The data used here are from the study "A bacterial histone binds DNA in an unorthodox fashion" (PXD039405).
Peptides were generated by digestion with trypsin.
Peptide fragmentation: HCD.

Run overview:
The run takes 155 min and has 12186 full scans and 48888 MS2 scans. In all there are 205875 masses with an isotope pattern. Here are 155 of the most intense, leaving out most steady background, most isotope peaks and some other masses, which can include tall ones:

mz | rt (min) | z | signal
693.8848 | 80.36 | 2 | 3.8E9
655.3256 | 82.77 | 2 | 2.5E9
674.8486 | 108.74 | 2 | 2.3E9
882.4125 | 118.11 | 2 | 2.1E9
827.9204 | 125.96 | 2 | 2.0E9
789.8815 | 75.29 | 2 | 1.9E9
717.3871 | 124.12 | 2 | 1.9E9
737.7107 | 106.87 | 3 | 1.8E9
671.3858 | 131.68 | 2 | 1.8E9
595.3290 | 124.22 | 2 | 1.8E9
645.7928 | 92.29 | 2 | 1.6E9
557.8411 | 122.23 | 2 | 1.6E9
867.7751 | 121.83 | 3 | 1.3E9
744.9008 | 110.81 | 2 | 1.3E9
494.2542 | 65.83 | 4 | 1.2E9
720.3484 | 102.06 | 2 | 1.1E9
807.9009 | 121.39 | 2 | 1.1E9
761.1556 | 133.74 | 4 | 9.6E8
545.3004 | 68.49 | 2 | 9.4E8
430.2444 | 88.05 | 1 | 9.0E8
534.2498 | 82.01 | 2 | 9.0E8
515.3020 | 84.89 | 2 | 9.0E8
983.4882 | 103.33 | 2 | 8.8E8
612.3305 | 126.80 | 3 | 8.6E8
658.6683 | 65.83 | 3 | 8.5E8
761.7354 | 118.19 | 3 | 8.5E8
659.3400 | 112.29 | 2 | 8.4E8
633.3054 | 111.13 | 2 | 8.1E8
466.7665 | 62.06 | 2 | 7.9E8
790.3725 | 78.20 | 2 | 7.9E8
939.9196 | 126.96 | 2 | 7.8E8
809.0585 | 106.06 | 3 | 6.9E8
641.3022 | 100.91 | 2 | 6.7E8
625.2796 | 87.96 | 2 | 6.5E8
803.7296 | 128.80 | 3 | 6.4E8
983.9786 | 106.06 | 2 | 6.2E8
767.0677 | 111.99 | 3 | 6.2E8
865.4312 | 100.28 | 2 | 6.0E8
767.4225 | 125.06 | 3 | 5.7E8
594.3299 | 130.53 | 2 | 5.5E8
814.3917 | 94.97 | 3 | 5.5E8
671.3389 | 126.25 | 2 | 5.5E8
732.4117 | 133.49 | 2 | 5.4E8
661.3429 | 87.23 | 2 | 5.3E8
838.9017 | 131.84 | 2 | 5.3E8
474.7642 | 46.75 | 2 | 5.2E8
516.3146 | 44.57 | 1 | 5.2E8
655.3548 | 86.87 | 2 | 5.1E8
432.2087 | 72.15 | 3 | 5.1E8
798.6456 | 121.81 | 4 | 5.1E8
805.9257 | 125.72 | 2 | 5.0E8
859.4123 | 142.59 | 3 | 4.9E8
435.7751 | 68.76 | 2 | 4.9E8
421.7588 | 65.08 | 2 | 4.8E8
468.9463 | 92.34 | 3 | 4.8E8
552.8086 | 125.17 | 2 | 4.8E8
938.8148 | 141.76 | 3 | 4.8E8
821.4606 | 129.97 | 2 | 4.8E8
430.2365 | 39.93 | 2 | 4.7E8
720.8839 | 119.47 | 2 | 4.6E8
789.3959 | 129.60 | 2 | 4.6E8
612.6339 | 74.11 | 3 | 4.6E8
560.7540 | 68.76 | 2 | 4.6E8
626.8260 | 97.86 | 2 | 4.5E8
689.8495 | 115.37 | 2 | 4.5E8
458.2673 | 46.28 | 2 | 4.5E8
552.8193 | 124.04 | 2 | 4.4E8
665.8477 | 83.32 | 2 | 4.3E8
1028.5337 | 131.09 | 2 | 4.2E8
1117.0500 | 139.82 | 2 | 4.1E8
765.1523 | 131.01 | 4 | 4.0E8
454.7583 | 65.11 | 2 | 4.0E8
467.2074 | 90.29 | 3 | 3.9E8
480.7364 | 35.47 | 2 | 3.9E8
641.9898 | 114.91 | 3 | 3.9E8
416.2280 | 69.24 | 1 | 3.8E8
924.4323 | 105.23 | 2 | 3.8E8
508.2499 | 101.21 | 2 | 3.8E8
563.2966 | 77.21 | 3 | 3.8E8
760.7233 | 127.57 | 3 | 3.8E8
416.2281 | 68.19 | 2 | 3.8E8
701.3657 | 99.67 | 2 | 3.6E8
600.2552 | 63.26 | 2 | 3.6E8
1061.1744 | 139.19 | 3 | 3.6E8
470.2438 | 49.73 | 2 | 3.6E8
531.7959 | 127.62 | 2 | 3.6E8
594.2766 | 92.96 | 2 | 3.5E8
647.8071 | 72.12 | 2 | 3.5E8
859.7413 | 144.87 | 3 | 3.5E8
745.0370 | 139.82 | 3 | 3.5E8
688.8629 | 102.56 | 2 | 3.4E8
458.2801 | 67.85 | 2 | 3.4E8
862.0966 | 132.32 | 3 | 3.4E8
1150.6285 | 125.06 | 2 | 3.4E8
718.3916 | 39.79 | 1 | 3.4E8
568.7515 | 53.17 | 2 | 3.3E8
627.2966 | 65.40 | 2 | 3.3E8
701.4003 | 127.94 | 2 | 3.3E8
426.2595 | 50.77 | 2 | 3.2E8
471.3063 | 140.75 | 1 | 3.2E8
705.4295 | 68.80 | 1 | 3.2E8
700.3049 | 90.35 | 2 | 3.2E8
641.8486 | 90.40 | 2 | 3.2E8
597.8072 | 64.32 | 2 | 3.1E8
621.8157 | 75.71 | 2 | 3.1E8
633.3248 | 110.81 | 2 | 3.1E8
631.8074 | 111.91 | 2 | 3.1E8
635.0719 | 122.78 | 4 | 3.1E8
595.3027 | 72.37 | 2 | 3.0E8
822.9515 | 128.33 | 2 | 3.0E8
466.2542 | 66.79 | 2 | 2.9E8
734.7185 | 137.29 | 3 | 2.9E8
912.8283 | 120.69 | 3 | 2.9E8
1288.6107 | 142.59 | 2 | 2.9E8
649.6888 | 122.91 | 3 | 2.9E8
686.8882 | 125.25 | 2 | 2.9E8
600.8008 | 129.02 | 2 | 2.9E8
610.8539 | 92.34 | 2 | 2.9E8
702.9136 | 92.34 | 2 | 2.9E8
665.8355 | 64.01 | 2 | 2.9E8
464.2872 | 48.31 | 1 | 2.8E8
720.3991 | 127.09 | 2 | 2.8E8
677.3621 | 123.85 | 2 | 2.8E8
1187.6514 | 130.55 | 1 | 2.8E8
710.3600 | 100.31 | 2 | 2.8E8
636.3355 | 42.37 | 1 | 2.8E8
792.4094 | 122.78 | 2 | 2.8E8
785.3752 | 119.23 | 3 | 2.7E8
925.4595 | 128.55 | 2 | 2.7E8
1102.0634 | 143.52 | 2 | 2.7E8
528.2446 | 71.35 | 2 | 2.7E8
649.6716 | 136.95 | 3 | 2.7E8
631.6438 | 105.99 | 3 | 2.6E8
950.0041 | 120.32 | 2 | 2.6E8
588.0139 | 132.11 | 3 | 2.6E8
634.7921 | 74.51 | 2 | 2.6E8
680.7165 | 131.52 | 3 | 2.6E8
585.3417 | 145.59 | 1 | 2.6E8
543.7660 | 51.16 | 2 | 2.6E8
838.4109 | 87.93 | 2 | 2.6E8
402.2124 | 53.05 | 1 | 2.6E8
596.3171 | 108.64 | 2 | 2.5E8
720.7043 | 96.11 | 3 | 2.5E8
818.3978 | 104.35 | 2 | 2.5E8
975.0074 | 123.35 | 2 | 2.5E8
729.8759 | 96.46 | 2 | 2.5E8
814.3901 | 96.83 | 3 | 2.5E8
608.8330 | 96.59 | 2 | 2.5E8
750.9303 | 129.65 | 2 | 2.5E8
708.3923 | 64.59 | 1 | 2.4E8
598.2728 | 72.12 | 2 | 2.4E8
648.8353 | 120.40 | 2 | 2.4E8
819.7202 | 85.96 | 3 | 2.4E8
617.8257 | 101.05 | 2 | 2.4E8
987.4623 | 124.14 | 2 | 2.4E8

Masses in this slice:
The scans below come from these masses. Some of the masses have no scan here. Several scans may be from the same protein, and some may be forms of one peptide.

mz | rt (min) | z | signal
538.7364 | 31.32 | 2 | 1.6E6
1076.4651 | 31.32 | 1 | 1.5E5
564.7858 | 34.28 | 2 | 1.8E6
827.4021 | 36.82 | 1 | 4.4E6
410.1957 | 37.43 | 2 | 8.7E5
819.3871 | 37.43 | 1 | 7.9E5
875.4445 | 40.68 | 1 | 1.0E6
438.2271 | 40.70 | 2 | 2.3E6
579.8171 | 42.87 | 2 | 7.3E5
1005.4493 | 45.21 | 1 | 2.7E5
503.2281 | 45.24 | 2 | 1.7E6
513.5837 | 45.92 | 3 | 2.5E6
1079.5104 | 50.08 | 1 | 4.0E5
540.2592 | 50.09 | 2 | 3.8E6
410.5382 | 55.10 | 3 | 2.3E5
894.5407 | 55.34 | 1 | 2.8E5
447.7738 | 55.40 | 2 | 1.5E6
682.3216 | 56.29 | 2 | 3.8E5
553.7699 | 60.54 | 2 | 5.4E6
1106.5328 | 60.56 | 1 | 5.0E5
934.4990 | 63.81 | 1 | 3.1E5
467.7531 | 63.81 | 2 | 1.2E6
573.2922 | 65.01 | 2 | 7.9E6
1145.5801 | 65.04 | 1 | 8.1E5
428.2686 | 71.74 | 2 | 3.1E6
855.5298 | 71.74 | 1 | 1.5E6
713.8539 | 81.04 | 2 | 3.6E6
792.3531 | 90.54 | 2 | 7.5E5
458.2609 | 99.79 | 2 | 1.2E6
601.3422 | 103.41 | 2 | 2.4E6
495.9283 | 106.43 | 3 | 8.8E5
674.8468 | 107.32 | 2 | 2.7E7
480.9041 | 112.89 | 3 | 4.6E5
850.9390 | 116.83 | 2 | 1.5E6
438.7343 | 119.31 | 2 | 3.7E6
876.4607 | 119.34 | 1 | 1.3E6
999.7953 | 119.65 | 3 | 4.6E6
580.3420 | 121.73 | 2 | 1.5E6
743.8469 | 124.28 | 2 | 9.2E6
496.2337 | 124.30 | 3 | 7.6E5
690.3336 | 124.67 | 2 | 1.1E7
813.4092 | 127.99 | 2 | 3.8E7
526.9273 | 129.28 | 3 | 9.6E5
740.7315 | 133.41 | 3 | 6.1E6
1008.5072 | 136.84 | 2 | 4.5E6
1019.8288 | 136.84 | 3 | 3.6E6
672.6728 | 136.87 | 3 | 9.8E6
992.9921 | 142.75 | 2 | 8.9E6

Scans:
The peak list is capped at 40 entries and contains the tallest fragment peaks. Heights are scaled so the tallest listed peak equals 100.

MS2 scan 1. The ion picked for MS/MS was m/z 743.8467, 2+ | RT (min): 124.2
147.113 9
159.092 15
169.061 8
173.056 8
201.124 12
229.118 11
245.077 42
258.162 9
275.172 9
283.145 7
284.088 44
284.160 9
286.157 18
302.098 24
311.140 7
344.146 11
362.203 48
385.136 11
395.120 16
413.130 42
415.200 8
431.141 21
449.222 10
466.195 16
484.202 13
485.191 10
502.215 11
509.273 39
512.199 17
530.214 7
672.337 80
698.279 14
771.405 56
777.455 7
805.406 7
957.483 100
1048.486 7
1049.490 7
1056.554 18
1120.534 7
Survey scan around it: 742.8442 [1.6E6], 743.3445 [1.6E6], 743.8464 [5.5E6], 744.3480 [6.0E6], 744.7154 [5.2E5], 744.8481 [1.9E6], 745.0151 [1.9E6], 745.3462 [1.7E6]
Ion assignments: [(147.113, "y1"), (275.172, "y2"), (362.203, "y3"), (509.273, "y4"), (672.337, "y5"), (771.405, "y6"), (957.483, "y7"), (1056.554, "y8"), (302.098, "b3"), (431.141, "b4"), (530.214, "b5"), (169.061, "b2-H2O"), (284.088, "b3-H2O"), (413.130, "b4-H2O"), (512.199, "b5-H2O"), (698.279, "b6-H2O"), (502.215, "a5"), (173.056, "internal GD"), (201.124, "internal EV-CO"), (229.118, "internal EV"), (245.077, "internal DE"), (258.162, "internal VW-CO"), (283.145, "internal YF-CO"), (286.157, "internal VW"), (311.140, "internal YF"), (344.146, "internal DEV"), (415.200, "internal EVW"), (449.222, "internal WVY"), (159.092, "W immonium")]
Candidate: EGDEVWVYFSQK, 99%
Source protein: Peptidase C39-like domain-containing protein (Bd1053, Q6MP16)

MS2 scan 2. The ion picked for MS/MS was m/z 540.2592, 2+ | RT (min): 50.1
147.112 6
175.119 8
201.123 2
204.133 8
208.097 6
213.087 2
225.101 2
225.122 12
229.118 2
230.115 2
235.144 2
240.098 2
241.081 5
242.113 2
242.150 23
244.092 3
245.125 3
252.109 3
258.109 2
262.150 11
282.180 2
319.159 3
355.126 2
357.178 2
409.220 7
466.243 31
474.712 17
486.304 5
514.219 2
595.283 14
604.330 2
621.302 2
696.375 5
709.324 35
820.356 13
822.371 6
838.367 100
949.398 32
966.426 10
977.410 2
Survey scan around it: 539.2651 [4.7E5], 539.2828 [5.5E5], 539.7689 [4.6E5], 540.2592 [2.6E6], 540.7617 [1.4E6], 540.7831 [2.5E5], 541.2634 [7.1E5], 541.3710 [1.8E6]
Ion assignments: [(175.119, "y1"), (262.150, "y2"), (409.220, "y3"), (466.243, "y4"), (595.283, "y5"), (709.324, "y6"), (838.367, "y7"), (966.426, "y8"), (242.150, "b2"), (245.125, "y2-NH3"), (820.356, "y7-H2O"), (949.398, "y8-NH3"), (474.712, "y8-H2O++"), (225.122, "b2-NH3"), (230.115, "internal QE-CO"), (240.098, "internal QE-H2O"), (244.092, "internal EN"), (258.109, "internal QE")]
Candidate: LQENEGFSR, 99%
Source protein: Uncharacterized protein (Bd0334, Q6MQW8)

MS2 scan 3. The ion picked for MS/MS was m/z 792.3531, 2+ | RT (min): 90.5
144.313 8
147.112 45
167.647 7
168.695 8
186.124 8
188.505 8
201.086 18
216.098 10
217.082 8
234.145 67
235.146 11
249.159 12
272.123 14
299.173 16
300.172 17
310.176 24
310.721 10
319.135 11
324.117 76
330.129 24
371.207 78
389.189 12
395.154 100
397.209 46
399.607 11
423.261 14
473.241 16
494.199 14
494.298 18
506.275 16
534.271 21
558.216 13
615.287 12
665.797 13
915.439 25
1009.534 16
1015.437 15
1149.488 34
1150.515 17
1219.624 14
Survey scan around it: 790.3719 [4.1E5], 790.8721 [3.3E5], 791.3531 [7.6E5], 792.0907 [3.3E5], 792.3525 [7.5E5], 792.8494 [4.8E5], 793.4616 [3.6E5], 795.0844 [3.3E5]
Ion assignments: [(147.112, "y1"), (310.176, "y2"), (473.241, "y3"), (915.439, "y7"), (201.086, "b2"), (272.123, "b3")]
Candidate: EAAYSM[Oxidation]AEELYYK, 65%
Source protein: Uncharacterized protein (Bd0334, Q6MQW8), if the peptide is right

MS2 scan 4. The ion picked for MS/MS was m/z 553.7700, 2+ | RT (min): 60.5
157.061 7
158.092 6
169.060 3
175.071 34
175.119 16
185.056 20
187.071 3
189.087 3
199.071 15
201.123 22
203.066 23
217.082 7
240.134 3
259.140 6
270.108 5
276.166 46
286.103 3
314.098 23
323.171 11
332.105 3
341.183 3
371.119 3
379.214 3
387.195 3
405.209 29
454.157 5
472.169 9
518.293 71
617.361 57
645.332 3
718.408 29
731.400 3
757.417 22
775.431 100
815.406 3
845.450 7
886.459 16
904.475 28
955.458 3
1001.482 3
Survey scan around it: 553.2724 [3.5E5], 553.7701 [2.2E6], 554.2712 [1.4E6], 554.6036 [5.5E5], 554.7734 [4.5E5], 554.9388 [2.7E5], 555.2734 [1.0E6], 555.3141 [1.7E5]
Ion assignments: [(175.119, "y1"), (276.166, "y2"), (405.209, "y3"), (518.293, "y4"), (617.361, "y5"), (718.408, "y6"), (775.431, "y7"), (904.475, "y8"), (203.066, "b2"), (332.105, "b3"), (158.092, "y1-NH3"), (259.140, "y2-NH3"), (387.195, "y3-H2O"), (757.417, "y7-H2O"), (379.214, "y7-H2O++"), (886.459, "y8-H2O"), (185.056, "b2-H2O"), (314.098, "b3-H2O"), (371.119, "b4-H2O"), (472.169, "b5-H2O"), (175.071, "a2"), (169.060, "internal EG-H2O"), (187.071, "internal EG"), (189.087, "internal SE-CO"), (199.071, "internal SE-H2O"), (201.123, "internal TV"), (217.082, "internal SE")]
Candidate: DSEGTVLETR, 99%
Source protein: Peptidase C39-like domain-containing protein (Bd1053, Q6MP16)

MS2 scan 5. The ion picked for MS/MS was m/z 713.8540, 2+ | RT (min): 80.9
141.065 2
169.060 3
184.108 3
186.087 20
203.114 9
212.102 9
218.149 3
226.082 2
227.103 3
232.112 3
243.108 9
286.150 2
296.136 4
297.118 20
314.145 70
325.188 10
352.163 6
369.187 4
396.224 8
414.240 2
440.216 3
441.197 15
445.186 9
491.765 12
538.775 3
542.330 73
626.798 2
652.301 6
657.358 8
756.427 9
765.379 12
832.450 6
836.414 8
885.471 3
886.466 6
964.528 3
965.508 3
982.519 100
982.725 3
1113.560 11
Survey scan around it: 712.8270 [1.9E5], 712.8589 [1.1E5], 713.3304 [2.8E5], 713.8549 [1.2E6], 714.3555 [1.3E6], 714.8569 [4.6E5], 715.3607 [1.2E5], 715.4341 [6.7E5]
Ion assignments: [(218.149, "y2"), (542.330, "y5"), (657.358, "y6"), (756.427, "y7"), (885.471, "y8"), (982.519, "y9"), (491.765, "y9++"), (1113.560, "y10"), (186.087, "b2"), (314.145, "b3"), (445.186, "b4"), (169.060, "b2-NH3"), (296.136, "b3-H2O"), (297.118, "b3-NH3"), (286.150, "a3"), (184.108, "internal PN-CO"), (212.102, "internal PN"), (227.103, "internal PE"), (243.108, "internal NQ"), (325.188, "internal PNL"), (396.224, "internal PNLA"), (440.216, "internal DPNL"), (441.197, "internal PEVD")]
Candidate: ANQMPEVDPNLAK, 99%
Source protein: Peptidase C39-like domain-containing protein (Bd1053, Q6MP16)

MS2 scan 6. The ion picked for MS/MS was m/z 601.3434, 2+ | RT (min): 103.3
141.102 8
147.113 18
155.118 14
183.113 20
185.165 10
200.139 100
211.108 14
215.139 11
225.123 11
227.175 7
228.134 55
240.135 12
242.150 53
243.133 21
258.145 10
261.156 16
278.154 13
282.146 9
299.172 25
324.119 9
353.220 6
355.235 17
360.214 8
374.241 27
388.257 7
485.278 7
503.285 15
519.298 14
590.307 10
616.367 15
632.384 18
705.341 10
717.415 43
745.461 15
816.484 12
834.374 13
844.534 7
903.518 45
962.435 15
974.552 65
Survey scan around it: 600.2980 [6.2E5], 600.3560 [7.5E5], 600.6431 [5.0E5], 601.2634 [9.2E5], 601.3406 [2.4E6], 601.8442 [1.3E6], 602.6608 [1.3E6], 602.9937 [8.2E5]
Ion assignments: [(147.113, "y1"), (261.156, "y3"), (374.241, "y4"), (503.285, "y5"), (616.367, "y6"), (717.415, "y7"), (816.484, "y8"), (903.518, "y9"), (974.552, "y10"), (228.134, "b2"), (299.172, "b3"), (485.278, "b5"), (211.108, "b2-NH3"), (282.146, "b3-NH3"), (200.139, "a2"), (215.139, "internal TL"), (225.123, "internal LE-H2O"), (240.135, "internal ASV-H2O"), (243.133, "internal LE"), (258.145, "internal ASV")]
Candidate: NLASVTLELGGK, 99%
Source protein: Aldehyde dehydrogenase (aldH, Q6MKW1)

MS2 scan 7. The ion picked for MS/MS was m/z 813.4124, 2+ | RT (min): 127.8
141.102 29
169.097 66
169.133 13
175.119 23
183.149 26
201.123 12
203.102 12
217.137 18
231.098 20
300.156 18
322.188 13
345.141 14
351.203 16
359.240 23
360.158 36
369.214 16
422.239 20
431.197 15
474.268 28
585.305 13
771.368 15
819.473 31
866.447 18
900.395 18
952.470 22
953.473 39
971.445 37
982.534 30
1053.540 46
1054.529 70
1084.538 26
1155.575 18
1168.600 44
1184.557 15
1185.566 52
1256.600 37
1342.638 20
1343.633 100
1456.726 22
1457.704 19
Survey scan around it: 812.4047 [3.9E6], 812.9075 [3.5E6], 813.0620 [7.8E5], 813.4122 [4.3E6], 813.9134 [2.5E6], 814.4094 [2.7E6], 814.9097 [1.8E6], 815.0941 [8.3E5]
Ion assignments: [(175.119, "y1"), (322.188, "y2"), (819.473, "y7"), (982.534, "y8"), (1168.600, "y10"), (231.098, "b2"), (345.141, "b3"), (203.102, "a2")]
Candidate: TENLDAYGLVVEFR, 99%
Source protein: Uncharacterized protein (Bd0334, Q6MQW8)
Likely co-fragmented peptide: APISAMTSYIDDALR, 2+, precursor 812.40. Ions: b2 169.097, y3 359.240, b4 369.214, y4 474.268, y8 952.470, y10 1184.557, y12 1342.638

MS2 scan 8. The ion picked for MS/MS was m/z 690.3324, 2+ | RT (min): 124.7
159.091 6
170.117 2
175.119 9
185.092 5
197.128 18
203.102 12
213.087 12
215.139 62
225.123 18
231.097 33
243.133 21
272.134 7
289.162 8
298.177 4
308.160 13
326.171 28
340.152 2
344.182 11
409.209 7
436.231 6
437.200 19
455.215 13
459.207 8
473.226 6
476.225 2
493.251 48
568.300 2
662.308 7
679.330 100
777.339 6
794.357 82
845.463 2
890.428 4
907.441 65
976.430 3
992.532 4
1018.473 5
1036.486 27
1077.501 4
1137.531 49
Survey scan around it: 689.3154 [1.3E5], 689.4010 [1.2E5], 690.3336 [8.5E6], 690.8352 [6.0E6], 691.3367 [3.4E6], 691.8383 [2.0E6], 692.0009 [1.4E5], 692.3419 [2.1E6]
Ion assignments: [(175.119, "y1"), (289.162, "y2"), (436.231, "y3"), (493.251, "y4"), (679.330, "y5"), (794.357, "y6"), (907.441, "y7"), (1036.486, "y8"), (1137.531, "y9"), (243.133, "b2"), (344.182, "b3"), (473.226, "b4"), (272.134, "y2-NH3"), (476.225, "y4-NH3"), (662.308, "y5-NH3"), (777.339, "y6-NH3"), (1018.473, "y8-H2O"), (225.123, "b2-H2O"), (326.171, "b3-H2O"), (455.215, "b4-H2O"), (568.300, "b5-H2O"), (215.139, "a2"), (203.102, "internal TE-CO"), (213.087, "internal TE-H2O"), (231.097, "internal TE"), (459.207, "internal TELD"), (159.091, "W immonium")]
Candidate: ELTELDWGFNR, 99%
Source protein: Uncharacterized protein (Bd0334, Q6MQW8)

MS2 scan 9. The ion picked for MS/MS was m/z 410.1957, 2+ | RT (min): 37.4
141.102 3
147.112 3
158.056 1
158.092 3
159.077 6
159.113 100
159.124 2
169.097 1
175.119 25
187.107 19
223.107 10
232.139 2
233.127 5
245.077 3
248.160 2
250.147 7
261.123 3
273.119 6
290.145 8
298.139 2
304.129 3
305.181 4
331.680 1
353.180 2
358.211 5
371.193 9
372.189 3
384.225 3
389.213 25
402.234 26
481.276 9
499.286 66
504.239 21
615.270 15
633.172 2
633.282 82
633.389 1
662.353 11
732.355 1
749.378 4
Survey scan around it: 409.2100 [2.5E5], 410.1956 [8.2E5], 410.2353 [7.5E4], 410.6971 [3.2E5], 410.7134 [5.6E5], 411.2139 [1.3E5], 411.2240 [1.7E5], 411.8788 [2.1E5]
Ion assignments: [(175.119, "y1"), (290.145, "y2"), (389.213, "y3"), (504.239, "y4"), (633.282, "y5"), (732.355, "y6"), (187.107, "b2"), (158.092, "y1-NH3"), (273.119, "y2-NH3"), (372.189, "y3-NH3"), (615.270, "y5-H2O"), (169.097, "b2-H2O"), (298.139, "b3-H2O"), (159.113, "a2"), (245.077, "internal ED")]
Candidate: SVEDVDR, 99%
Source protein: Uncharacterized protein (Bd0334, Q6MQW8)

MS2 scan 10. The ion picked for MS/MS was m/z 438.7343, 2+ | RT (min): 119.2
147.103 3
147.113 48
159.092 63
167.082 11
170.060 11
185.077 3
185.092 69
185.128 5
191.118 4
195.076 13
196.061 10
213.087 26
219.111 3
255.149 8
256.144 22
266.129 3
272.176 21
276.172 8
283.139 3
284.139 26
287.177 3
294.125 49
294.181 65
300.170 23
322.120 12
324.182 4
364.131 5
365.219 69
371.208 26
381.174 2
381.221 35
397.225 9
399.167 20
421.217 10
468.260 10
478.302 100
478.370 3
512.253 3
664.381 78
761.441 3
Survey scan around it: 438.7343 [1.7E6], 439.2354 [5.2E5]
Ion assignments: [(147.113, "y1"), (294.181, "y2"), (365.219, "y3"), (478.302, "y4"), (664.381, "y5"), (761.441, "y6"), (381.221, "y6++"), (213.087, "b2"), (399.167, "b3"), (512.253, "b4"), (276.172, "y2-H2O"), (324.182, "y5-NH3++"), (195.076, "b2-H2O"), (185.092, "a2"), (185.128, "internal LA"), (191.118, "internal AF-CO"), (219.111, "internal AF"), (256.144, "internal PW-CO"), (272.176, "internal WL-CO"), (284.139, "internal PW"), (300.170, "internal WL"), (371.208, "internal WLA"), (397.225, "internal PWL"), (468.260, "internal PWLA"), (159.092, "W immonium")]
Candidate: DPWLAFK, 99%
Source protein: Peptidase C39-like domain-containing protein (Bd1053, Q6MP16)

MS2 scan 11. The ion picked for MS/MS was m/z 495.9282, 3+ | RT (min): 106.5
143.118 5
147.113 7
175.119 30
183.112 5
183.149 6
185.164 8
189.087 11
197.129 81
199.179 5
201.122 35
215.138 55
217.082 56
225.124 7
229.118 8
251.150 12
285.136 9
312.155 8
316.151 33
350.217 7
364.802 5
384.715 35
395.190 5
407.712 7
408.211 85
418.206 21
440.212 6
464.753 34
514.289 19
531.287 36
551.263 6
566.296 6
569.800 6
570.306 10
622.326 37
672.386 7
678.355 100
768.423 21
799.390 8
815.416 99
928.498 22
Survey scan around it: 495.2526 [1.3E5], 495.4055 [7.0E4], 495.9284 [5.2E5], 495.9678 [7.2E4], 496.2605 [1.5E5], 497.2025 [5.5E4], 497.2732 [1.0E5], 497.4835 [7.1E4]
Ion assignments: [(175.119, "y1"), (418.206, "y3"), (531.287, "y4"), (678.355, "y5"), (815.416, "y6"), (408.211, "y6++"), (928.498, "y7"), (464.753, "y7++"), (514.289, "y8++"), (622.326, "y10++"), (569.800, "y9-H2O++"), (225.124, "b2-H2O"), (312.155, "b3-H2O"), (215.138, "a2"), (183.112, "internal IS-H2O"), (189.087, "internal SE-CO"), (201.122, "internal IS"), (217.082, "internal SE"), (229.118, "internal EV"), (251.150, "internal IH"), (285.136, "internal HF"), (316.151, "internal SEV"), (350.217, "internal VIH")]
Candidate: EISEVIHFINER, 99%
Source protein: Aldehyde dehydrogenase (aldH, Q6MKW1)

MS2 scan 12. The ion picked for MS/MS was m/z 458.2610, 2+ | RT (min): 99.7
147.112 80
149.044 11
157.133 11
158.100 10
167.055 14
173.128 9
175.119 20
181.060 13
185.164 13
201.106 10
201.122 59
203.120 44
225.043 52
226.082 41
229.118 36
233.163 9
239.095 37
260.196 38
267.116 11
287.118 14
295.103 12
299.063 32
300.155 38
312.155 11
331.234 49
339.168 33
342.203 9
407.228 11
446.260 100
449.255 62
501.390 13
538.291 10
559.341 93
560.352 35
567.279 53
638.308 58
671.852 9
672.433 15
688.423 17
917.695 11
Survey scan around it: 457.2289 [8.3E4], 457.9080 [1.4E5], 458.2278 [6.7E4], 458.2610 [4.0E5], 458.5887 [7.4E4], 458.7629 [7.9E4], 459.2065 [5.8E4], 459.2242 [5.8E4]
Ion assignments: [(147.112, "y1"), (260.196, "y2"), (331.234, "y3"), (446.260, "y4"), (559.341, "y5"), (672.433, "y6"), (226.082, "b2-H2O"), (339.168, "b3-H2O"), (567.279, "b5-H2O"), (638.308, "b6-H2O"), (449.255, "p-H2O++"), (201.122, "internal DI-CO"), (229.118, "internal DI"), (300.155, "internal IDA"), (342.203, "internal DII")]
Candidate: QDIIDALK, 99%
Source protein: Aldehyde dehydrogenase (aldH, Q6MKW1)

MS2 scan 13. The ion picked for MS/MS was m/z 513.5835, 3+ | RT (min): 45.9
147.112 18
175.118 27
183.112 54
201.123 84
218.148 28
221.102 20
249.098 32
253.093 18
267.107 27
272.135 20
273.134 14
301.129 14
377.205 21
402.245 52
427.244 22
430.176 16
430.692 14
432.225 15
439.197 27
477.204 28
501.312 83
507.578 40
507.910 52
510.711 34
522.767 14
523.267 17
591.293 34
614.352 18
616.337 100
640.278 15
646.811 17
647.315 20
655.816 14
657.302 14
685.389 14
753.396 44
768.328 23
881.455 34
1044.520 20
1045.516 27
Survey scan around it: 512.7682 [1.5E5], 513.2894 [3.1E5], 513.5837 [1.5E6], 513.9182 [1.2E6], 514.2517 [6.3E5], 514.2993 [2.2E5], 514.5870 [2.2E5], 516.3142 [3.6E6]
Ion assignments: [(175.118, "y1"), (402.245, "y3"), (501.312, "y4"), (616.337, "y5"), (753.396, "y6"), (377.205, "y6++"), (881.455, "y7"), (1044.520, "y8"), (522.767, "y8++"), (591.293, "y9++"), (655.816, "y10++"), (272.135, "y2-NH3"), (432.225, "y7-H2O++"), (646.811, "y10-H2O++"), (477.204, "b4-H2O"), (768.328, "b6-H2O"), (510.711, "b8-H2O++"), (201.123, "a2"), (507.578, "p-H2O+++"), (507.910, "p-NH3+++"), (249.098, "internal EH-H2O"), (253.093, "internal HD"), (267.107, "internal EH"), (273.134, "internal HY-CO"), (301.129, "internal HY"), (523.267, "y8++ isotope"), (647.315, "y10-H2O++ isotope")]
Candidate: EVEHYQHDVLNR, 99%
Source protein: Uncharacterized protein (Bd0334, Q6MQW8)

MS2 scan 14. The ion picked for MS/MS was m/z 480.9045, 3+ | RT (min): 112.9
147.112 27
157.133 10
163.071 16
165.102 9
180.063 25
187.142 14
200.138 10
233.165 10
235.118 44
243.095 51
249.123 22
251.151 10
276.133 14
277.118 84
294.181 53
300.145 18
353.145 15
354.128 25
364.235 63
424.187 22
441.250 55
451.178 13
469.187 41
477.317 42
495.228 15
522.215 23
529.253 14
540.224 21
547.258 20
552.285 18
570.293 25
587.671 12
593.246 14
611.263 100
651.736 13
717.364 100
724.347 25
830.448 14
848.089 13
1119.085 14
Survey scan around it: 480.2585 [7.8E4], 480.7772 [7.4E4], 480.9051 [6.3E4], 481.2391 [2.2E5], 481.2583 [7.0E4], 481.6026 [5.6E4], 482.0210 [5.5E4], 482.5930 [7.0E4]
Ion assignments: [(147.112, "y1"), (294.181, "y2"), (441.250, "y3"), (570.293, "y4"), (717.364, "y5"), (830.448, "y6"), (235.118, "b2"), (469.187, "b4"), (540.224, "b5"), (611.263, "b6"), (724.347, "b7"), (552.285, "y4-H2O"), (451.178, "b4-H2O"), (522.215, "b5-H2O"), (593.246, "b6-H2O"), (249.123, "internal FE-CO"), (277.118, "internal FE"), (424.187, "internal FEF")]
Candidate: HPM[Oxidation]SAALFEFFK, 99%
Source protein: Uncharacterized protein (Bd0334, Q6MQW8)

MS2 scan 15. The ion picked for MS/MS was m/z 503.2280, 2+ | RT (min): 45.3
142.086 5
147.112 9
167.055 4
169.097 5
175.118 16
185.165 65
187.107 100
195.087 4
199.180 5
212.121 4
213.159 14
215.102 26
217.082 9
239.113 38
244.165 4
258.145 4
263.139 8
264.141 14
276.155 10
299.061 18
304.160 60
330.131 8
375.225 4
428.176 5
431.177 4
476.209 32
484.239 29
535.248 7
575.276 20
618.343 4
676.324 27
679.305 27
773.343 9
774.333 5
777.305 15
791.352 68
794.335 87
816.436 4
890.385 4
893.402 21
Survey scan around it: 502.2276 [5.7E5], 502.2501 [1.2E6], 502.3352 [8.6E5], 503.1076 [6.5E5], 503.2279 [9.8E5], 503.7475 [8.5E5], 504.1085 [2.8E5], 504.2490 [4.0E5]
Ion assignments: [(175.118, "y1"), (304.160, "y2"), (476.209, "y4"), (575.276, "y5"), (676.324, "y6"), (791.352, "y7"), (215.102, "b2"), (330.131, "b3"), (431.177, "b4"), (773.343, "y7-H2O"), (187.107, "a2"), (217.082, "internal DT"), (258.145, "internal TVG")]
Candidate: DVDTVGDER, 99%
Source protein: Uncharacterized protein (Bd0334, Q6MQW8)
Likely co-fragmented peptide: LVDGSC[Carbamidomethyl]VEK, 2+, precursor 503.75. Ions: y1 147.112, b2 213.159, y2 276.155, y3 375.225, y6 679.305, y7 794.335, y8 893.402

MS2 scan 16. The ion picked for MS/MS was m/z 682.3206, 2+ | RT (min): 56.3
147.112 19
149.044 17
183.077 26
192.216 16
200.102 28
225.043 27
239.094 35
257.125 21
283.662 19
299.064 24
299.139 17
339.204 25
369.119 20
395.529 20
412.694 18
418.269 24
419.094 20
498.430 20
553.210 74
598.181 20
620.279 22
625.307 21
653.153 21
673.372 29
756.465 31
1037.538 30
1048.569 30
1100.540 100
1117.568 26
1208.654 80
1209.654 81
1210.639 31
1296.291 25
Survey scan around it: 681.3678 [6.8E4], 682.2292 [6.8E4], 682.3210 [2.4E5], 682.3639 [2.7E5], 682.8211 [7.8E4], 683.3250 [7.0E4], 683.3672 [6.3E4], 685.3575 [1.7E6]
Ion assignments: [(147.112, "y1"), (620.279, "y5"), (200.102, "b2"), (257.125, "b3"), (1100.540, "y10-CH4SO"), (183.077, "b2-NH3")]
Candidate: AQGM[Oxidation]INLM[Oxidation]DNPK, 90%
Source protein: Peptidase C39-like domain-containing protein (Bd1053, Q6MP16)

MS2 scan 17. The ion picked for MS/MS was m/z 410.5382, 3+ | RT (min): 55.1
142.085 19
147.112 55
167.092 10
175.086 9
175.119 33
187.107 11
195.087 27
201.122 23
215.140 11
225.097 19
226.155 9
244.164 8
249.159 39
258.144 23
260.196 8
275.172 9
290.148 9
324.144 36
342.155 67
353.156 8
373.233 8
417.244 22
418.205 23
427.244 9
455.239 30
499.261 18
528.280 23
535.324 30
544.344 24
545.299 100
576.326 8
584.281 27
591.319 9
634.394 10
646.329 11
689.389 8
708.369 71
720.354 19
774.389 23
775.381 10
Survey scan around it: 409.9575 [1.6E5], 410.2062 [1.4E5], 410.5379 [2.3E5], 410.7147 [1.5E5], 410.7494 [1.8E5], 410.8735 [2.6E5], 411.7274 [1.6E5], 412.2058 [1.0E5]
Ion assignments: [(147.112, "y1"), (275.172, "y2"), (499.261, "y4"), (646.329, "y5"), (195.087, "b2"), (342.155, "b3"), (455.239, "b4"), (584.281, "b5"), (258.144, "y2-NH3"), (324.144, "b3-H2O"), (167.092, "a2"), (427.244, "a4"), (353.156, "internal SHQ")]
Candidate: HGFLEFSHQK, 90%
Source protein: Aldehyde dehydrogenase (aldH, Q6MKW1)

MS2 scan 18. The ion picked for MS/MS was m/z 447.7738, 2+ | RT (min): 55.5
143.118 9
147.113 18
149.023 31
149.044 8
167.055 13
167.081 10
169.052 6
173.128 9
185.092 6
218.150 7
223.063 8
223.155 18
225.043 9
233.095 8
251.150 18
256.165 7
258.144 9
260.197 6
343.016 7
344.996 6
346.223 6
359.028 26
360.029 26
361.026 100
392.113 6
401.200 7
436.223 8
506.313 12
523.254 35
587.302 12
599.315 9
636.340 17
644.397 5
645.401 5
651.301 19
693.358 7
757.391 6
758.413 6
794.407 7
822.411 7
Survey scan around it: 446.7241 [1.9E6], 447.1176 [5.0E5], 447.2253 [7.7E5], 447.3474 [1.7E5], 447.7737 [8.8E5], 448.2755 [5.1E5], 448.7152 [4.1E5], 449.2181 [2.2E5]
Ion assignments: [(147.113, "y1"), (644.397, "y6"), (251.150, "b2"), (506.313, "b5"), (258.144, "y2-H2O"), (346.223, "b3-H2O"), (223.155, "a2")]
Candidate: HLIAALEK, 90%
Source protein: Aldehyde dehydrogenase (aldH, Q6MKW1)

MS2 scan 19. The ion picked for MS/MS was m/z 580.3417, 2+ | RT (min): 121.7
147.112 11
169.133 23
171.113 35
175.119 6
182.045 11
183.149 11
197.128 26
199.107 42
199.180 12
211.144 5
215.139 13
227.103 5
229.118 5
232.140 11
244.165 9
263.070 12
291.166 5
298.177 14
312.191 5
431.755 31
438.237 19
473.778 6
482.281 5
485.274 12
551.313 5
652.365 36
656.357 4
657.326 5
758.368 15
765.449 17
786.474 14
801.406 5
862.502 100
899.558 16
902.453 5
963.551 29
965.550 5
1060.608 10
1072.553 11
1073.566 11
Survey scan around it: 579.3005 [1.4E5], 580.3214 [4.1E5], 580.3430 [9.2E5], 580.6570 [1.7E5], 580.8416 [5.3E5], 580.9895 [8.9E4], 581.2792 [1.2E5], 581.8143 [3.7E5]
Ion assignments: [(147.112, "y1"), (291.166, "y3"), (438.237, "y4"), (551.313, "y5"), (652.365, "y6"), (765.449, "y7"), (862.502, "y8"), (431.755, "y8++"), (963.551, "y9"), (482.281, "y9++"), (1060.608, "y10"), (197.128, "b2"), (298.177, "b3"), (169.133, "a2"), (171.113, "internal PT-CO"), (183.149, "internal PL-CO"), (199.107, "internal PT"), (211.144, "internal PL"), (215.139, "internal LT"), (312.191, "internal TPL")]
Candidate: VPTPLTLFGSK, 99%
Source protein: Aldehyde dehydrogenase (aldH, Q6MKW1)

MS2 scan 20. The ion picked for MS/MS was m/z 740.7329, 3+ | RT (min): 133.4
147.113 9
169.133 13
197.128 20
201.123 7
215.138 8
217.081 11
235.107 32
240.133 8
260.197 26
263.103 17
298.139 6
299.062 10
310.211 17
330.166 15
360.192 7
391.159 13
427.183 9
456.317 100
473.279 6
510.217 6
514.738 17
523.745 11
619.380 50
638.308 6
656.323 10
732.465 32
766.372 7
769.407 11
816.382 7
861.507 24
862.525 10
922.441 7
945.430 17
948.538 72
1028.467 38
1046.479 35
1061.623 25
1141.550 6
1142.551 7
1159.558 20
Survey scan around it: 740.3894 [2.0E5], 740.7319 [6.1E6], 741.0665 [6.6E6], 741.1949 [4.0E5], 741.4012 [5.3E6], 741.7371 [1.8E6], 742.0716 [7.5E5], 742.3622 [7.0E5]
Ion assignments: [(147.113, "y1"), (260.197, "y2"), (456.317, "y4"), (619.380, "y5"), (732.465, "y6"), (861.507, "y7"), (948.538, "y8"), (1061.623, "y9"), (263.103, "b2"), (391.159, "b3"), (816.382, "b7"), (945.430, "b8"), (1046.479, "b9"), (523.745, "b9++"), (1159.558, "b10"), (1028.467, "b9-H2O"), (514.738, "b9-H2O++"), (1141.550, "b10-H2O"), (235.107, "a2"), (169.133, "internal PV-CO"), (197.128, "internal PV"), (201.123, "internal LS"), (215.138, "internal TL"), (217.081, "internal SE"), (298.139, "internal PEA"), (310.211, "internal PVL"), (330.166, "internal LSE"), (360.192, "internal YPV"), (427.183, "internal PEAE"), (1142.551, "b10-H2O isotope")]
Candidate: DFQKPEAETLLSEIYPVLK, 99%
Source protein: Aldehyde dehydrogenase (aldH, Q6MKW1)

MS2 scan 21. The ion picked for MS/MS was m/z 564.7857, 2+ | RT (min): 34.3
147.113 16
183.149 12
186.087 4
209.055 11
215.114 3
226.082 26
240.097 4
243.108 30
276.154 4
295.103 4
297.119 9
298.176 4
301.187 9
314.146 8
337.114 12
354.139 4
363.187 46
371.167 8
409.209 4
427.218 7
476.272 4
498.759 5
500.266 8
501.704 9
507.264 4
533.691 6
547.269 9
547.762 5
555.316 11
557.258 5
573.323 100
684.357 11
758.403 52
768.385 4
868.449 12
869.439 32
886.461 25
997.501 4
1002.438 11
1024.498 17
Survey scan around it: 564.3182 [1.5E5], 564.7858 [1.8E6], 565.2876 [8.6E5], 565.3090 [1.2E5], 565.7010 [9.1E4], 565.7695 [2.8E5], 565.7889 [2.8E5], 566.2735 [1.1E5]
Ion assignments: [(147.113, "y1"), (276.154, "y2"), (363.187, "y3"), (476.272, "y4"), (573.323, "y5"), (758.403, "y7"), (886.461, "y8"), (243.108, "b2"), (371.167, "b3"), (555.316, "y5-H2O"), (684.357, "y6-NH3"), (868.449, "y8-H2O"), (869.439, "y8-NH3"), (997.501, "y9-NH3"), (498.759, "y9-H2O++"), (226.082, "b2-NH3"), (354.139, "b3-NH3"), (215.114, "a2"), (186.087, "internal QG"), (298.176, "internal PIS"), (314.146, "internal QQG"), (427.218, "internal PISE")]
Candidate: NQQGQPISEK, 99%
Source protein: Uncharacterized protein (Bd0334, Q6MQW8)

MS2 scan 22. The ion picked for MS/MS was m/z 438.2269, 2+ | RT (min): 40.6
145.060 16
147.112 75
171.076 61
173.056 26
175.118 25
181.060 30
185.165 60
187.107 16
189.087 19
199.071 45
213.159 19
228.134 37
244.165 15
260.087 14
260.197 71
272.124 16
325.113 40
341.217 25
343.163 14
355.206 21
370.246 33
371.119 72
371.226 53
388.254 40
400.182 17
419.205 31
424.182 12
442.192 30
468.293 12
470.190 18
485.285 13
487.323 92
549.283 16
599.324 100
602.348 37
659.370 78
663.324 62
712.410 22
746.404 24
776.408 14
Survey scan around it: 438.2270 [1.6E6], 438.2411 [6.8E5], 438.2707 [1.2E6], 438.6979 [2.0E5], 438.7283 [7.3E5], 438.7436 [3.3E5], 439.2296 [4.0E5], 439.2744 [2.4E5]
Ion assignments: [(147.112, "y1"), (260.197, "y2"), (388.254, "y3"), (487.323, "y4"), (244.165, "y4++"), (602.348, "y5"), (659.370, "y6"), (746.404, "y7"), (370.246, "y3-H2O"), (371.226, "y3-NH3"), (199.071, "b2-H2O"), (371.119, "b4-H2O"), (470.190, "b5-H2O"), (189.087, "a2"), (145.060, "internal SG"), (173.056, "internal GD"), (228.134, "internal VQ"), (260.087, "internal SGD"), (272.124, "internal GDV"), (341.217, "internal VQI"), (343.163, "internal DVQ"), (400.182, "internal GDVQ")]
Candidate: ESGDVQIK, 99%
Source protein: Peptidase C39-like domain-containing protein (Bd1053, Q6MP16)

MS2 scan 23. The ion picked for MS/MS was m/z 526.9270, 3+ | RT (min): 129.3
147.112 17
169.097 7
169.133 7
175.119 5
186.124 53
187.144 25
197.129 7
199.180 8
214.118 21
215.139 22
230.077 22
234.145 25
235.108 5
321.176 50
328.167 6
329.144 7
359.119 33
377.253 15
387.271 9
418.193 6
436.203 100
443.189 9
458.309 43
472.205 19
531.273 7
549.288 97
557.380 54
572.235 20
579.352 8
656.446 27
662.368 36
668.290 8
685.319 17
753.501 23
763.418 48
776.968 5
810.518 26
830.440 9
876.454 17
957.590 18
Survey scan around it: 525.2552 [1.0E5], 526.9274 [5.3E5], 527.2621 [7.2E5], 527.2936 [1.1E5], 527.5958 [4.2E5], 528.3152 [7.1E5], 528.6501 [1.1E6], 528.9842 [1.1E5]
Ion assignments: no ion series assigned
Candidate: unassigned

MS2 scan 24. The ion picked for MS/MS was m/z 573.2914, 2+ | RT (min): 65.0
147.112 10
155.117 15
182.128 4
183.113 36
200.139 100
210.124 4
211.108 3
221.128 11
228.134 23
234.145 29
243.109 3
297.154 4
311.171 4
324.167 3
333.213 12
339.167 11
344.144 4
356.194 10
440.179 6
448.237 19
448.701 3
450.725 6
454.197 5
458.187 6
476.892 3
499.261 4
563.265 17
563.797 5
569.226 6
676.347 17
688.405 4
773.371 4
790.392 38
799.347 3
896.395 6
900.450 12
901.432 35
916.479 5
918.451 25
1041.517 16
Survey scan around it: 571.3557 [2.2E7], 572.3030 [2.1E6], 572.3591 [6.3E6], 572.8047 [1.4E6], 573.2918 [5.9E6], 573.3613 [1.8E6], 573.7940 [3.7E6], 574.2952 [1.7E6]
Ion assignments: [(147.112, "y1"), (234.145, "y2"), (333.213, "y3"), (448.237, "y4"), (563.265, "y5"), (676.347, "y6"), (790.392, "y7"), (918.451, "y8"), (228.134, "b2"), (356.194, "b3"), (773.371, "y7-NH3"), (900.450, "y8-H2O"), (901.432, "y8-NH3"), (450.725, "y8-H2O++"), (210.124, "b2-H2O"), (211.108, "b2-NH3"), (339.167, "b3-NH3"), (200.139, "a2"), (243.109, "internal QN"), (344.144, "internal LDD"), (458.187, "internal NLDD")]
Candidate: NLQNLDDVSK, 99%
Source protein: Peptidase C39-like domain-containing protein (Bd1053, Q6MP16)

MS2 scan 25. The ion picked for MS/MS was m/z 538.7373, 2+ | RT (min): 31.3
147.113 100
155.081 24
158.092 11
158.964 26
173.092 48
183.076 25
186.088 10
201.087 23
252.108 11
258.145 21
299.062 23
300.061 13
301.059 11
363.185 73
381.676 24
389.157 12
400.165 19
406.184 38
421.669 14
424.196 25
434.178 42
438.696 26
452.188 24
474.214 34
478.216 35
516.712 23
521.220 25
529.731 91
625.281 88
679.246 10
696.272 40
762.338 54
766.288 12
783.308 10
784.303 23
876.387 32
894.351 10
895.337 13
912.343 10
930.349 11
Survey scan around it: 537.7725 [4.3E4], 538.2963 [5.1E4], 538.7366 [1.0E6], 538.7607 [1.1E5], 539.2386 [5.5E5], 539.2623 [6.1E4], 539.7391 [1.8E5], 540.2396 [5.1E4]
Ion assignments: [(147.113, "y1"), (363.185, "y3"), (478.216, "y4"), (625.281, "y5"), (762.338, "y6"), (381.676, "y6++"), (876.387, "y7"), (438.696, "y7++"), (474.214, "y8++"), (201.087, "b2"), (452.188, "b4"), (930.349, "b8"), (258.145, "y2-H2O"), (183.076, "b2-H2O"), (434.178, "b4-H2O"), (696.272, "b6-H2O"), (783.308, "b7-H2O"), (784.303, "b7-NH3"), (912.343, "b8-H2O"), (173.092, "a2"), (424.196, "a4"), (529.731, "p-H2O++"), (158.092, "internal AN-CO"), (186.088, "internal AN"), (252.108, "internal NH")]
Candidate: EANHFDSEK, 99%
Source protein: Uncharacterized protein (Bd0334, Q6MQW8)

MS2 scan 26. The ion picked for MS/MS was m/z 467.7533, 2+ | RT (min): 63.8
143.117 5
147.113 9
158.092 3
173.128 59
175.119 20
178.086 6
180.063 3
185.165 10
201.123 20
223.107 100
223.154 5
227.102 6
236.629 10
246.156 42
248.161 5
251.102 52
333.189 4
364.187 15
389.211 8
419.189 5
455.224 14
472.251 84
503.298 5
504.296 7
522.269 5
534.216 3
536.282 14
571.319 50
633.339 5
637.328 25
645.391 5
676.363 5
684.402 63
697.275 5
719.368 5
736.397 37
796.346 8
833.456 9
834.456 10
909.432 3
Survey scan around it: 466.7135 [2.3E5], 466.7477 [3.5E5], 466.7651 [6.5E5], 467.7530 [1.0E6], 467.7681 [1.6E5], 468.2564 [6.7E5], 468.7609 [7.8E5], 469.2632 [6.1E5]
Ion assignments: [(175.119, "y1"), (246.156, "y2"), (472.251, "y4"), (236.629, "y4++"), (571.319, "y5"), (684.402, "y6"), (251.102, "b2"), (364.187, "b3"), (158.092, "y1-NH3"), (455.224, "y4-NH3"), (223.107, "a2"), (227.102, "internal PE")]
Candidate: SYIVPEAR, 99%
Source protein: Aldehyde dehydrogenase (aldH, Q6MKW1)
Likely co-fragmented peptide: GANIHIVYDEDR, 3+, precursor 467.90. Ions: y3 419.189, y4 534.216, y5 697.275, y6 796.346, y7 909.432

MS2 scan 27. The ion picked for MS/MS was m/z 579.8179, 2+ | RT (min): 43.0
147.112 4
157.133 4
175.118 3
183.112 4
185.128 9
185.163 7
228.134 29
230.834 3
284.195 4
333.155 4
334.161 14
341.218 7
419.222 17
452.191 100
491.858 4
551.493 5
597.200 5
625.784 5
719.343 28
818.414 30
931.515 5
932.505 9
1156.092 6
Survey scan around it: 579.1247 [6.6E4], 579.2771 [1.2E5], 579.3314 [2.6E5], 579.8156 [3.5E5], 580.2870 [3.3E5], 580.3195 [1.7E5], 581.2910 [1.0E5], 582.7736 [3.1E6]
Ion assignments: [(147.112, "y1"), (419.222, "y4"), (719.343, "y6"), (818.414, "y7"), (931.515, "y8"), (228.134, "b3"), (341.218, "b4"), (284.195, "internal AVI")]
Candidate: GAVIVYHNGTK, 99%
Source protein: Peptidase C39-like domain-containing protein (Bd1053, Q6MP16)

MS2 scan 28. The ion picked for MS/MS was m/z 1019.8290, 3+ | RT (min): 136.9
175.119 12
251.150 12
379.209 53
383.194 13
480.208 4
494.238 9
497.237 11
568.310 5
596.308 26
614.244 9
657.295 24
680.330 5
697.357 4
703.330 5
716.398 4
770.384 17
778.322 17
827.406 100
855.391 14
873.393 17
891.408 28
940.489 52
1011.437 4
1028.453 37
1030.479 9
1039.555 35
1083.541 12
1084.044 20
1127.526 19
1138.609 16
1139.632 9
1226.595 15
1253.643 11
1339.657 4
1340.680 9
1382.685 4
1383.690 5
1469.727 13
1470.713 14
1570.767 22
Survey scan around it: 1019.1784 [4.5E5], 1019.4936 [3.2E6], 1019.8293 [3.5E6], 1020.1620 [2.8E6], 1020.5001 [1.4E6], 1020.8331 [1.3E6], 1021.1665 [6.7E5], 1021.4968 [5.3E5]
Ion assignments: [(175.119, "y1"), (379.209, "y3"), (494.238, "y4"), (657.295, "y5"), (770.384, "y6"), (827.406, "y7"), (940.489, "y8"), (1039.555, "y9"), (1253.643, "y11"), (1382.685, "y12"), (1469.727, "y13"), (1570.767, "y14"), (1083.541, "y20++"), (778.322, "b8"), (891.408, "b9"), (873.393, "b9-H2O"), (1028.453, "b11-NH3"), (383.194, "internal PGID"), (497.237, "internal PGIDN"), (596.308, "internal PGIDNV"), (1084.044, "y20++ isotope"), (1383.690, "y12 isotope")]
Candidate: STASSSEQIPGIDNVTSEDVVLGLYDGFR picked at isotope +1, 99%
Source protein: Uncharacterized protein (Bd0334, Q6MQW8)

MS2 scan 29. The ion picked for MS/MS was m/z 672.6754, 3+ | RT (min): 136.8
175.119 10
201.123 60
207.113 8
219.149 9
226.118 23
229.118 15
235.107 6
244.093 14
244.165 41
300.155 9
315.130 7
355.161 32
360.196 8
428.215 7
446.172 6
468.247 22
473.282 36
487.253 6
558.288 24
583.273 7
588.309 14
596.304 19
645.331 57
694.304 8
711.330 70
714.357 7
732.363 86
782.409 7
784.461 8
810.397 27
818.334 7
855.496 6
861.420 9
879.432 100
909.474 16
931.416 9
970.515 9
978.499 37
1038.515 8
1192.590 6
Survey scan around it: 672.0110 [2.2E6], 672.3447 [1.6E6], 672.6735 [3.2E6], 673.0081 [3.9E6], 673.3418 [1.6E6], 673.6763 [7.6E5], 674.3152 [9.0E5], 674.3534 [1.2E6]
Ion assignments: [(175.119, "y1"), (360.196, "y3"), (473.282, "y4"), (588.309, "y5"), (645.331, "y6"), (732.363, "y7"), (879.432, "y8"), (978.499, "y9"), (1192.590, "y11"), (229.118, "b2"), (583.273, "b5"), (1038.515, "b9"), (714.357, "y7-H2O"), (861.420, "y8-H2O"), (201.123, "a2"), (207.113, "internal FS-CO"), (226.118, "internal PQ"), (235.107, "internal FS"), (244.093, "internal QD"), (355.161, "internal PQE"), (468.247, "internal IPQE"), (596.304, "internal PQELQ"), (711.330, "internal PQELQD")]
Candidate: DIPQELQDVVFSGDLNAR, 98%
Source protein: Peptidase C39-like domain-containing protein (Bd1053, Q6MP16)

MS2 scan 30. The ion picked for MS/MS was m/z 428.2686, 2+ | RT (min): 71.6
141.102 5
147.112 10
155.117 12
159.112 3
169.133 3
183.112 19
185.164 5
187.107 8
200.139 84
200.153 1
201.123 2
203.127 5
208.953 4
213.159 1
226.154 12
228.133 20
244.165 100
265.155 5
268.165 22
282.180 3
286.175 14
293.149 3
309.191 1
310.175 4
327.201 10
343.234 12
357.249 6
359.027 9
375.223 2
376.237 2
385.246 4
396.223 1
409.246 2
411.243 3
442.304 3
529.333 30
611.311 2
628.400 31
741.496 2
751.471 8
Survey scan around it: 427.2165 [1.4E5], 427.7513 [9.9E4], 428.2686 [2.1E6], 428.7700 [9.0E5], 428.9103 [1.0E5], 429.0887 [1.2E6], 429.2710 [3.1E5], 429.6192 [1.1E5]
Ion assignments: [(147.112, "y1"), (244.165, "y2"), (343.234, "y3"), (442.304, "y4"), (529.333, "y5"), (628.400, "y6"), (228.133, "b2"), (327.201, "b3"), (226.154, "y2-H2O"), (309.191, "b3-H2O"), (310.175, "b3-NH3"), (396.223, "b4-H2O"), (200.139, "a2"), (159.112, "internal VS-CO"), (185.164, "internal LV-CO"), (187.107, "internal VS"), (213.159, "internal LV"), (268.165, "internal VSV-H2O"), (286.175, "internal VSV"), (385.246, "internal VSVV")]
Candidate: NLVSVVPK, 99%
Source protein: Peptidase C39-like domain-containing protein (Bd1053, Q6MP16)

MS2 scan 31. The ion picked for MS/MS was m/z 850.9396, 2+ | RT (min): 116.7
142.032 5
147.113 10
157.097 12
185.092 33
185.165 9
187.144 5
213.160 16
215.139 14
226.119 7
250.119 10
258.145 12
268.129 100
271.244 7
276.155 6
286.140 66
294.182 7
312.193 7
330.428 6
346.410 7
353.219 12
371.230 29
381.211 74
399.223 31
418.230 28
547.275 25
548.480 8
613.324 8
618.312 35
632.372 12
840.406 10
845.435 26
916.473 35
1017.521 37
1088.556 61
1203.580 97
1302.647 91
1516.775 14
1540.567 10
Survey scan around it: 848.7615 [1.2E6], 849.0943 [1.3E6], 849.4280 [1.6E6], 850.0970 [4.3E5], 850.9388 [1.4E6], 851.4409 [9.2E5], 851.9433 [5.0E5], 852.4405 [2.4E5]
Ion assignments: [(147.113, "y1"), (276.155, "y2"), (418.230, "y4"), (547.275, "y5"), (618.312, "y6"), (845.435, "y8"), (916.473, "y9"), (1017.521, "y10"), (1088.556, "y11"), (1203.580, "y12"), (1302.647, "y13"), (1516.775, "y15"), (185.092, "b2"), (286.140, "b3"), (399.223, "b4"), (613.324, "b6"), (268.129, "b3-H2O"), (381.211, "b4-H2O"), (157.097, "a2"), (258.145, "a3"), (371.230, "a4"), (185.165, "internal IV-CO"), (187.144, "internal TI-CO"), (213.160, "internal IV"), (215.139, "internal TI"), (294.182, "internal PTI-H2O"), (312.193, "internal PTI")]
Candidate: SPTIVDATANLAEAAEK, 99%
Source protein: Aldehyde dehydrogenase (aldH, Q6MKW1)

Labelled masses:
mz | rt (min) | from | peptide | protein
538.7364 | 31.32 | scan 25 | EANHFDSEK | Uncharacterized protein (Q6MQW8)
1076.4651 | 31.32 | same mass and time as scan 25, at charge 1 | EANHFDSEK | Uncharacterized protein (Q6MQW8)
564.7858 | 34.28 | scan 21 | NQQGQPISEK | Uncharacterized protein (Q6MQW8)
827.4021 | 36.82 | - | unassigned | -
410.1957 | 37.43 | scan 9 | SVEDVDR | Uncharacterized protein (Q6MQW8)
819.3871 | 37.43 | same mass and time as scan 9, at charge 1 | SVEDVDR | Uncharacterized protein (Q6MQW8)
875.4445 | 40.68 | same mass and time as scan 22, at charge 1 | ESGDVQIK | Peptidase C39-like domain-containing protein (Q6MP16)
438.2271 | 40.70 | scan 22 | ESGDVQIK | Peptidase C39-like domain-containing protein (Q6MP16)
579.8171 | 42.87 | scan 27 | GAVIVYHNGTK | Peptidase C39-like domain-containing protein (Q6MP16)
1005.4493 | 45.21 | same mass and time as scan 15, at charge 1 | DVDTVGDER | Uncharacterized protein (Q6MQW8)
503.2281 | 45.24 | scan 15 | DVDTVGDER | Uncharacterized protein (Q6MQW8)
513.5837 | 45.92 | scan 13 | EVEHYQHDVLNR | Uncharacterized protein (Q6MQW8)
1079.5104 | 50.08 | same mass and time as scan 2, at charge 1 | LQENEGFSR | Uncharacterized protein (Q6MQW8)
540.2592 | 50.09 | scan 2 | LQENEGFSR | Uncharacterized protein (Q6MQW8)
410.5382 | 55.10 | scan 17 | HGFLEFSHQK | aldH
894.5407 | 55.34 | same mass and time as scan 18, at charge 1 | HLIAALEK | aldH
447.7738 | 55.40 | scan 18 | HLIAALEK | aldH
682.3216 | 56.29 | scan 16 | AQGM[Oxidation]INLM[Oxidation]DNPK | Peptidase C39-like domain-containing protein (Q6MP16)
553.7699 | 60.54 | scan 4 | DSEGTVLETR | Peptidase C39-like domain-containing protein (Q6MP16)
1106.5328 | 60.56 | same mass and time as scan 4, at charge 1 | DSEGTVLETR | Peptidase C39-like domain-containing protein (Q6MP16)
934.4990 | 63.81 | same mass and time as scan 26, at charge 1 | SYIVPEAR | aldH
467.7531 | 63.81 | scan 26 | SYIVPEAR | aldH
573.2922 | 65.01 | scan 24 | NLQNLDDVSK | Peptidase C39-like domain-containing protein (Q6MP16)
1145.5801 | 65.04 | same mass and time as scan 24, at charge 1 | NLQNLDDVSK | Peptidase C39-like domain-containing protein (Q6MP16)
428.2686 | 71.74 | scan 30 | NLVSVVPK | Peptidase C39-like domain-containing protein (Q6MP16)
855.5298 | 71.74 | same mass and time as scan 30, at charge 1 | NLVSVVPK | Peptidase C39-like domain-containing protein (Q6MP16)
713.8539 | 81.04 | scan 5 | ANQMPEVDPNLAK | Peptidase C39-like domain-containing protein (Q6MP16)
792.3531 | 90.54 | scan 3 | EAAYSM[Oxidation]AEELYYK (uncertain) | Uncharacterized protein (Q6MQW8), if the peptide is right
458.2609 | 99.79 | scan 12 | QDIIDALK | aldH
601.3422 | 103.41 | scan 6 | NLASVTLELGGK | aldH
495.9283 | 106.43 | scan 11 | EISEVIHFINER | aldH
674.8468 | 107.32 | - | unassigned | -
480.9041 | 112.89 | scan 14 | HPM[Oxidation]SAALFEFFK | Uncharacterized protein (Q6MQW8)
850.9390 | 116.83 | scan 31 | SPTIVDATANLAEAAEK | aldH
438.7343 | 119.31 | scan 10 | DPWLAFK | Peptidase C39-like domain-containing protein (Q6MP16)
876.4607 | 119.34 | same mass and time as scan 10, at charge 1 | DPWLAFK | Peptidase C39-like domain-containing protein (Q6MP16)
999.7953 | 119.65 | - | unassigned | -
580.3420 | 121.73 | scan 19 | VPTPLTLFGSK | aldH
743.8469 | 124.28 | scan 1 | EGDEVWVYFSQK | Peptidase C39-like domain-containing protein (Q6MP16)
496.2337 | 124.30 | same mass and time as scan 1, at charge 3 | EGDEVWVYFSQK | Peptidase C39-like domain-containing protein (Q6MP16)
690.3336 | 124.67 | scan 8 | ELTELDWGFNR | Uncharacterized protein (Q6MQW8)
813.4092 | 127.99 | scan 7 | TENLDAYGLVVEFR | Uncharacterized protein (Q6MQW8)
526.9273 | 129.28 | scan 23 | unassigned | -
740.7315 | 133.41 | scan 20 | DFQKPEAETLLSEIYPVLK | aldH
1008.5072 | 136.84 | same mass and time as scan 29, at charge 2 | DIPQELQDVVFSGDLNAR | Peptidase C39-like domain-containing protein (Q6MP16)
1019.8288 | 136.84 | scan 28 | STASSSEQIPGIDNVTSEDVVLGLYDGFR picked at isotope +1 | Uncharacterized protein (Q6MQW8)
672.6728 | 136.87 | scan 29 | DIPQELQDVVFSGDLNAR | Peptidase C39-like domain-containing protein (Q6MP16)
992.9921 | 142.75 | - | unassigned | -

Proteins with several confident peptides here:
- Scans 1, 4, 5, 10, 16, 22, 24, 27, 29 and 30: 10 peptides of Peptidase C39-like domain-containing protein (Bd1053, Q6MP16). These scans cover residues 24-41, 52-69, 95-113, 157-169, 199-208, 293-304 and 318-336 of its 380 residues.
- Scans 2, 7, 8, 9, 13, 14, 15, 21, 25 and 28: 10 peptides of Uncharacterized protein (Bd0334, Q6MQW8). These scans cover residues 39-52, 71-82, 137-143, 147-155, 202-230, 250-258, 289-297, 377-386, 392-402 and 432-443 of its 547 residues. Scan 3 may belong here too.
- Scans 6, 11, 12, 17, 18, 19, 20, 26 and 31: 9 peptides of Aldehyde dehydrogenase (aldH, Q6MKW1). These scans cover residues 40-47, 49-67, 85-103, 201-229, 261-268, 353-364 and 423-432 of its 467 residues.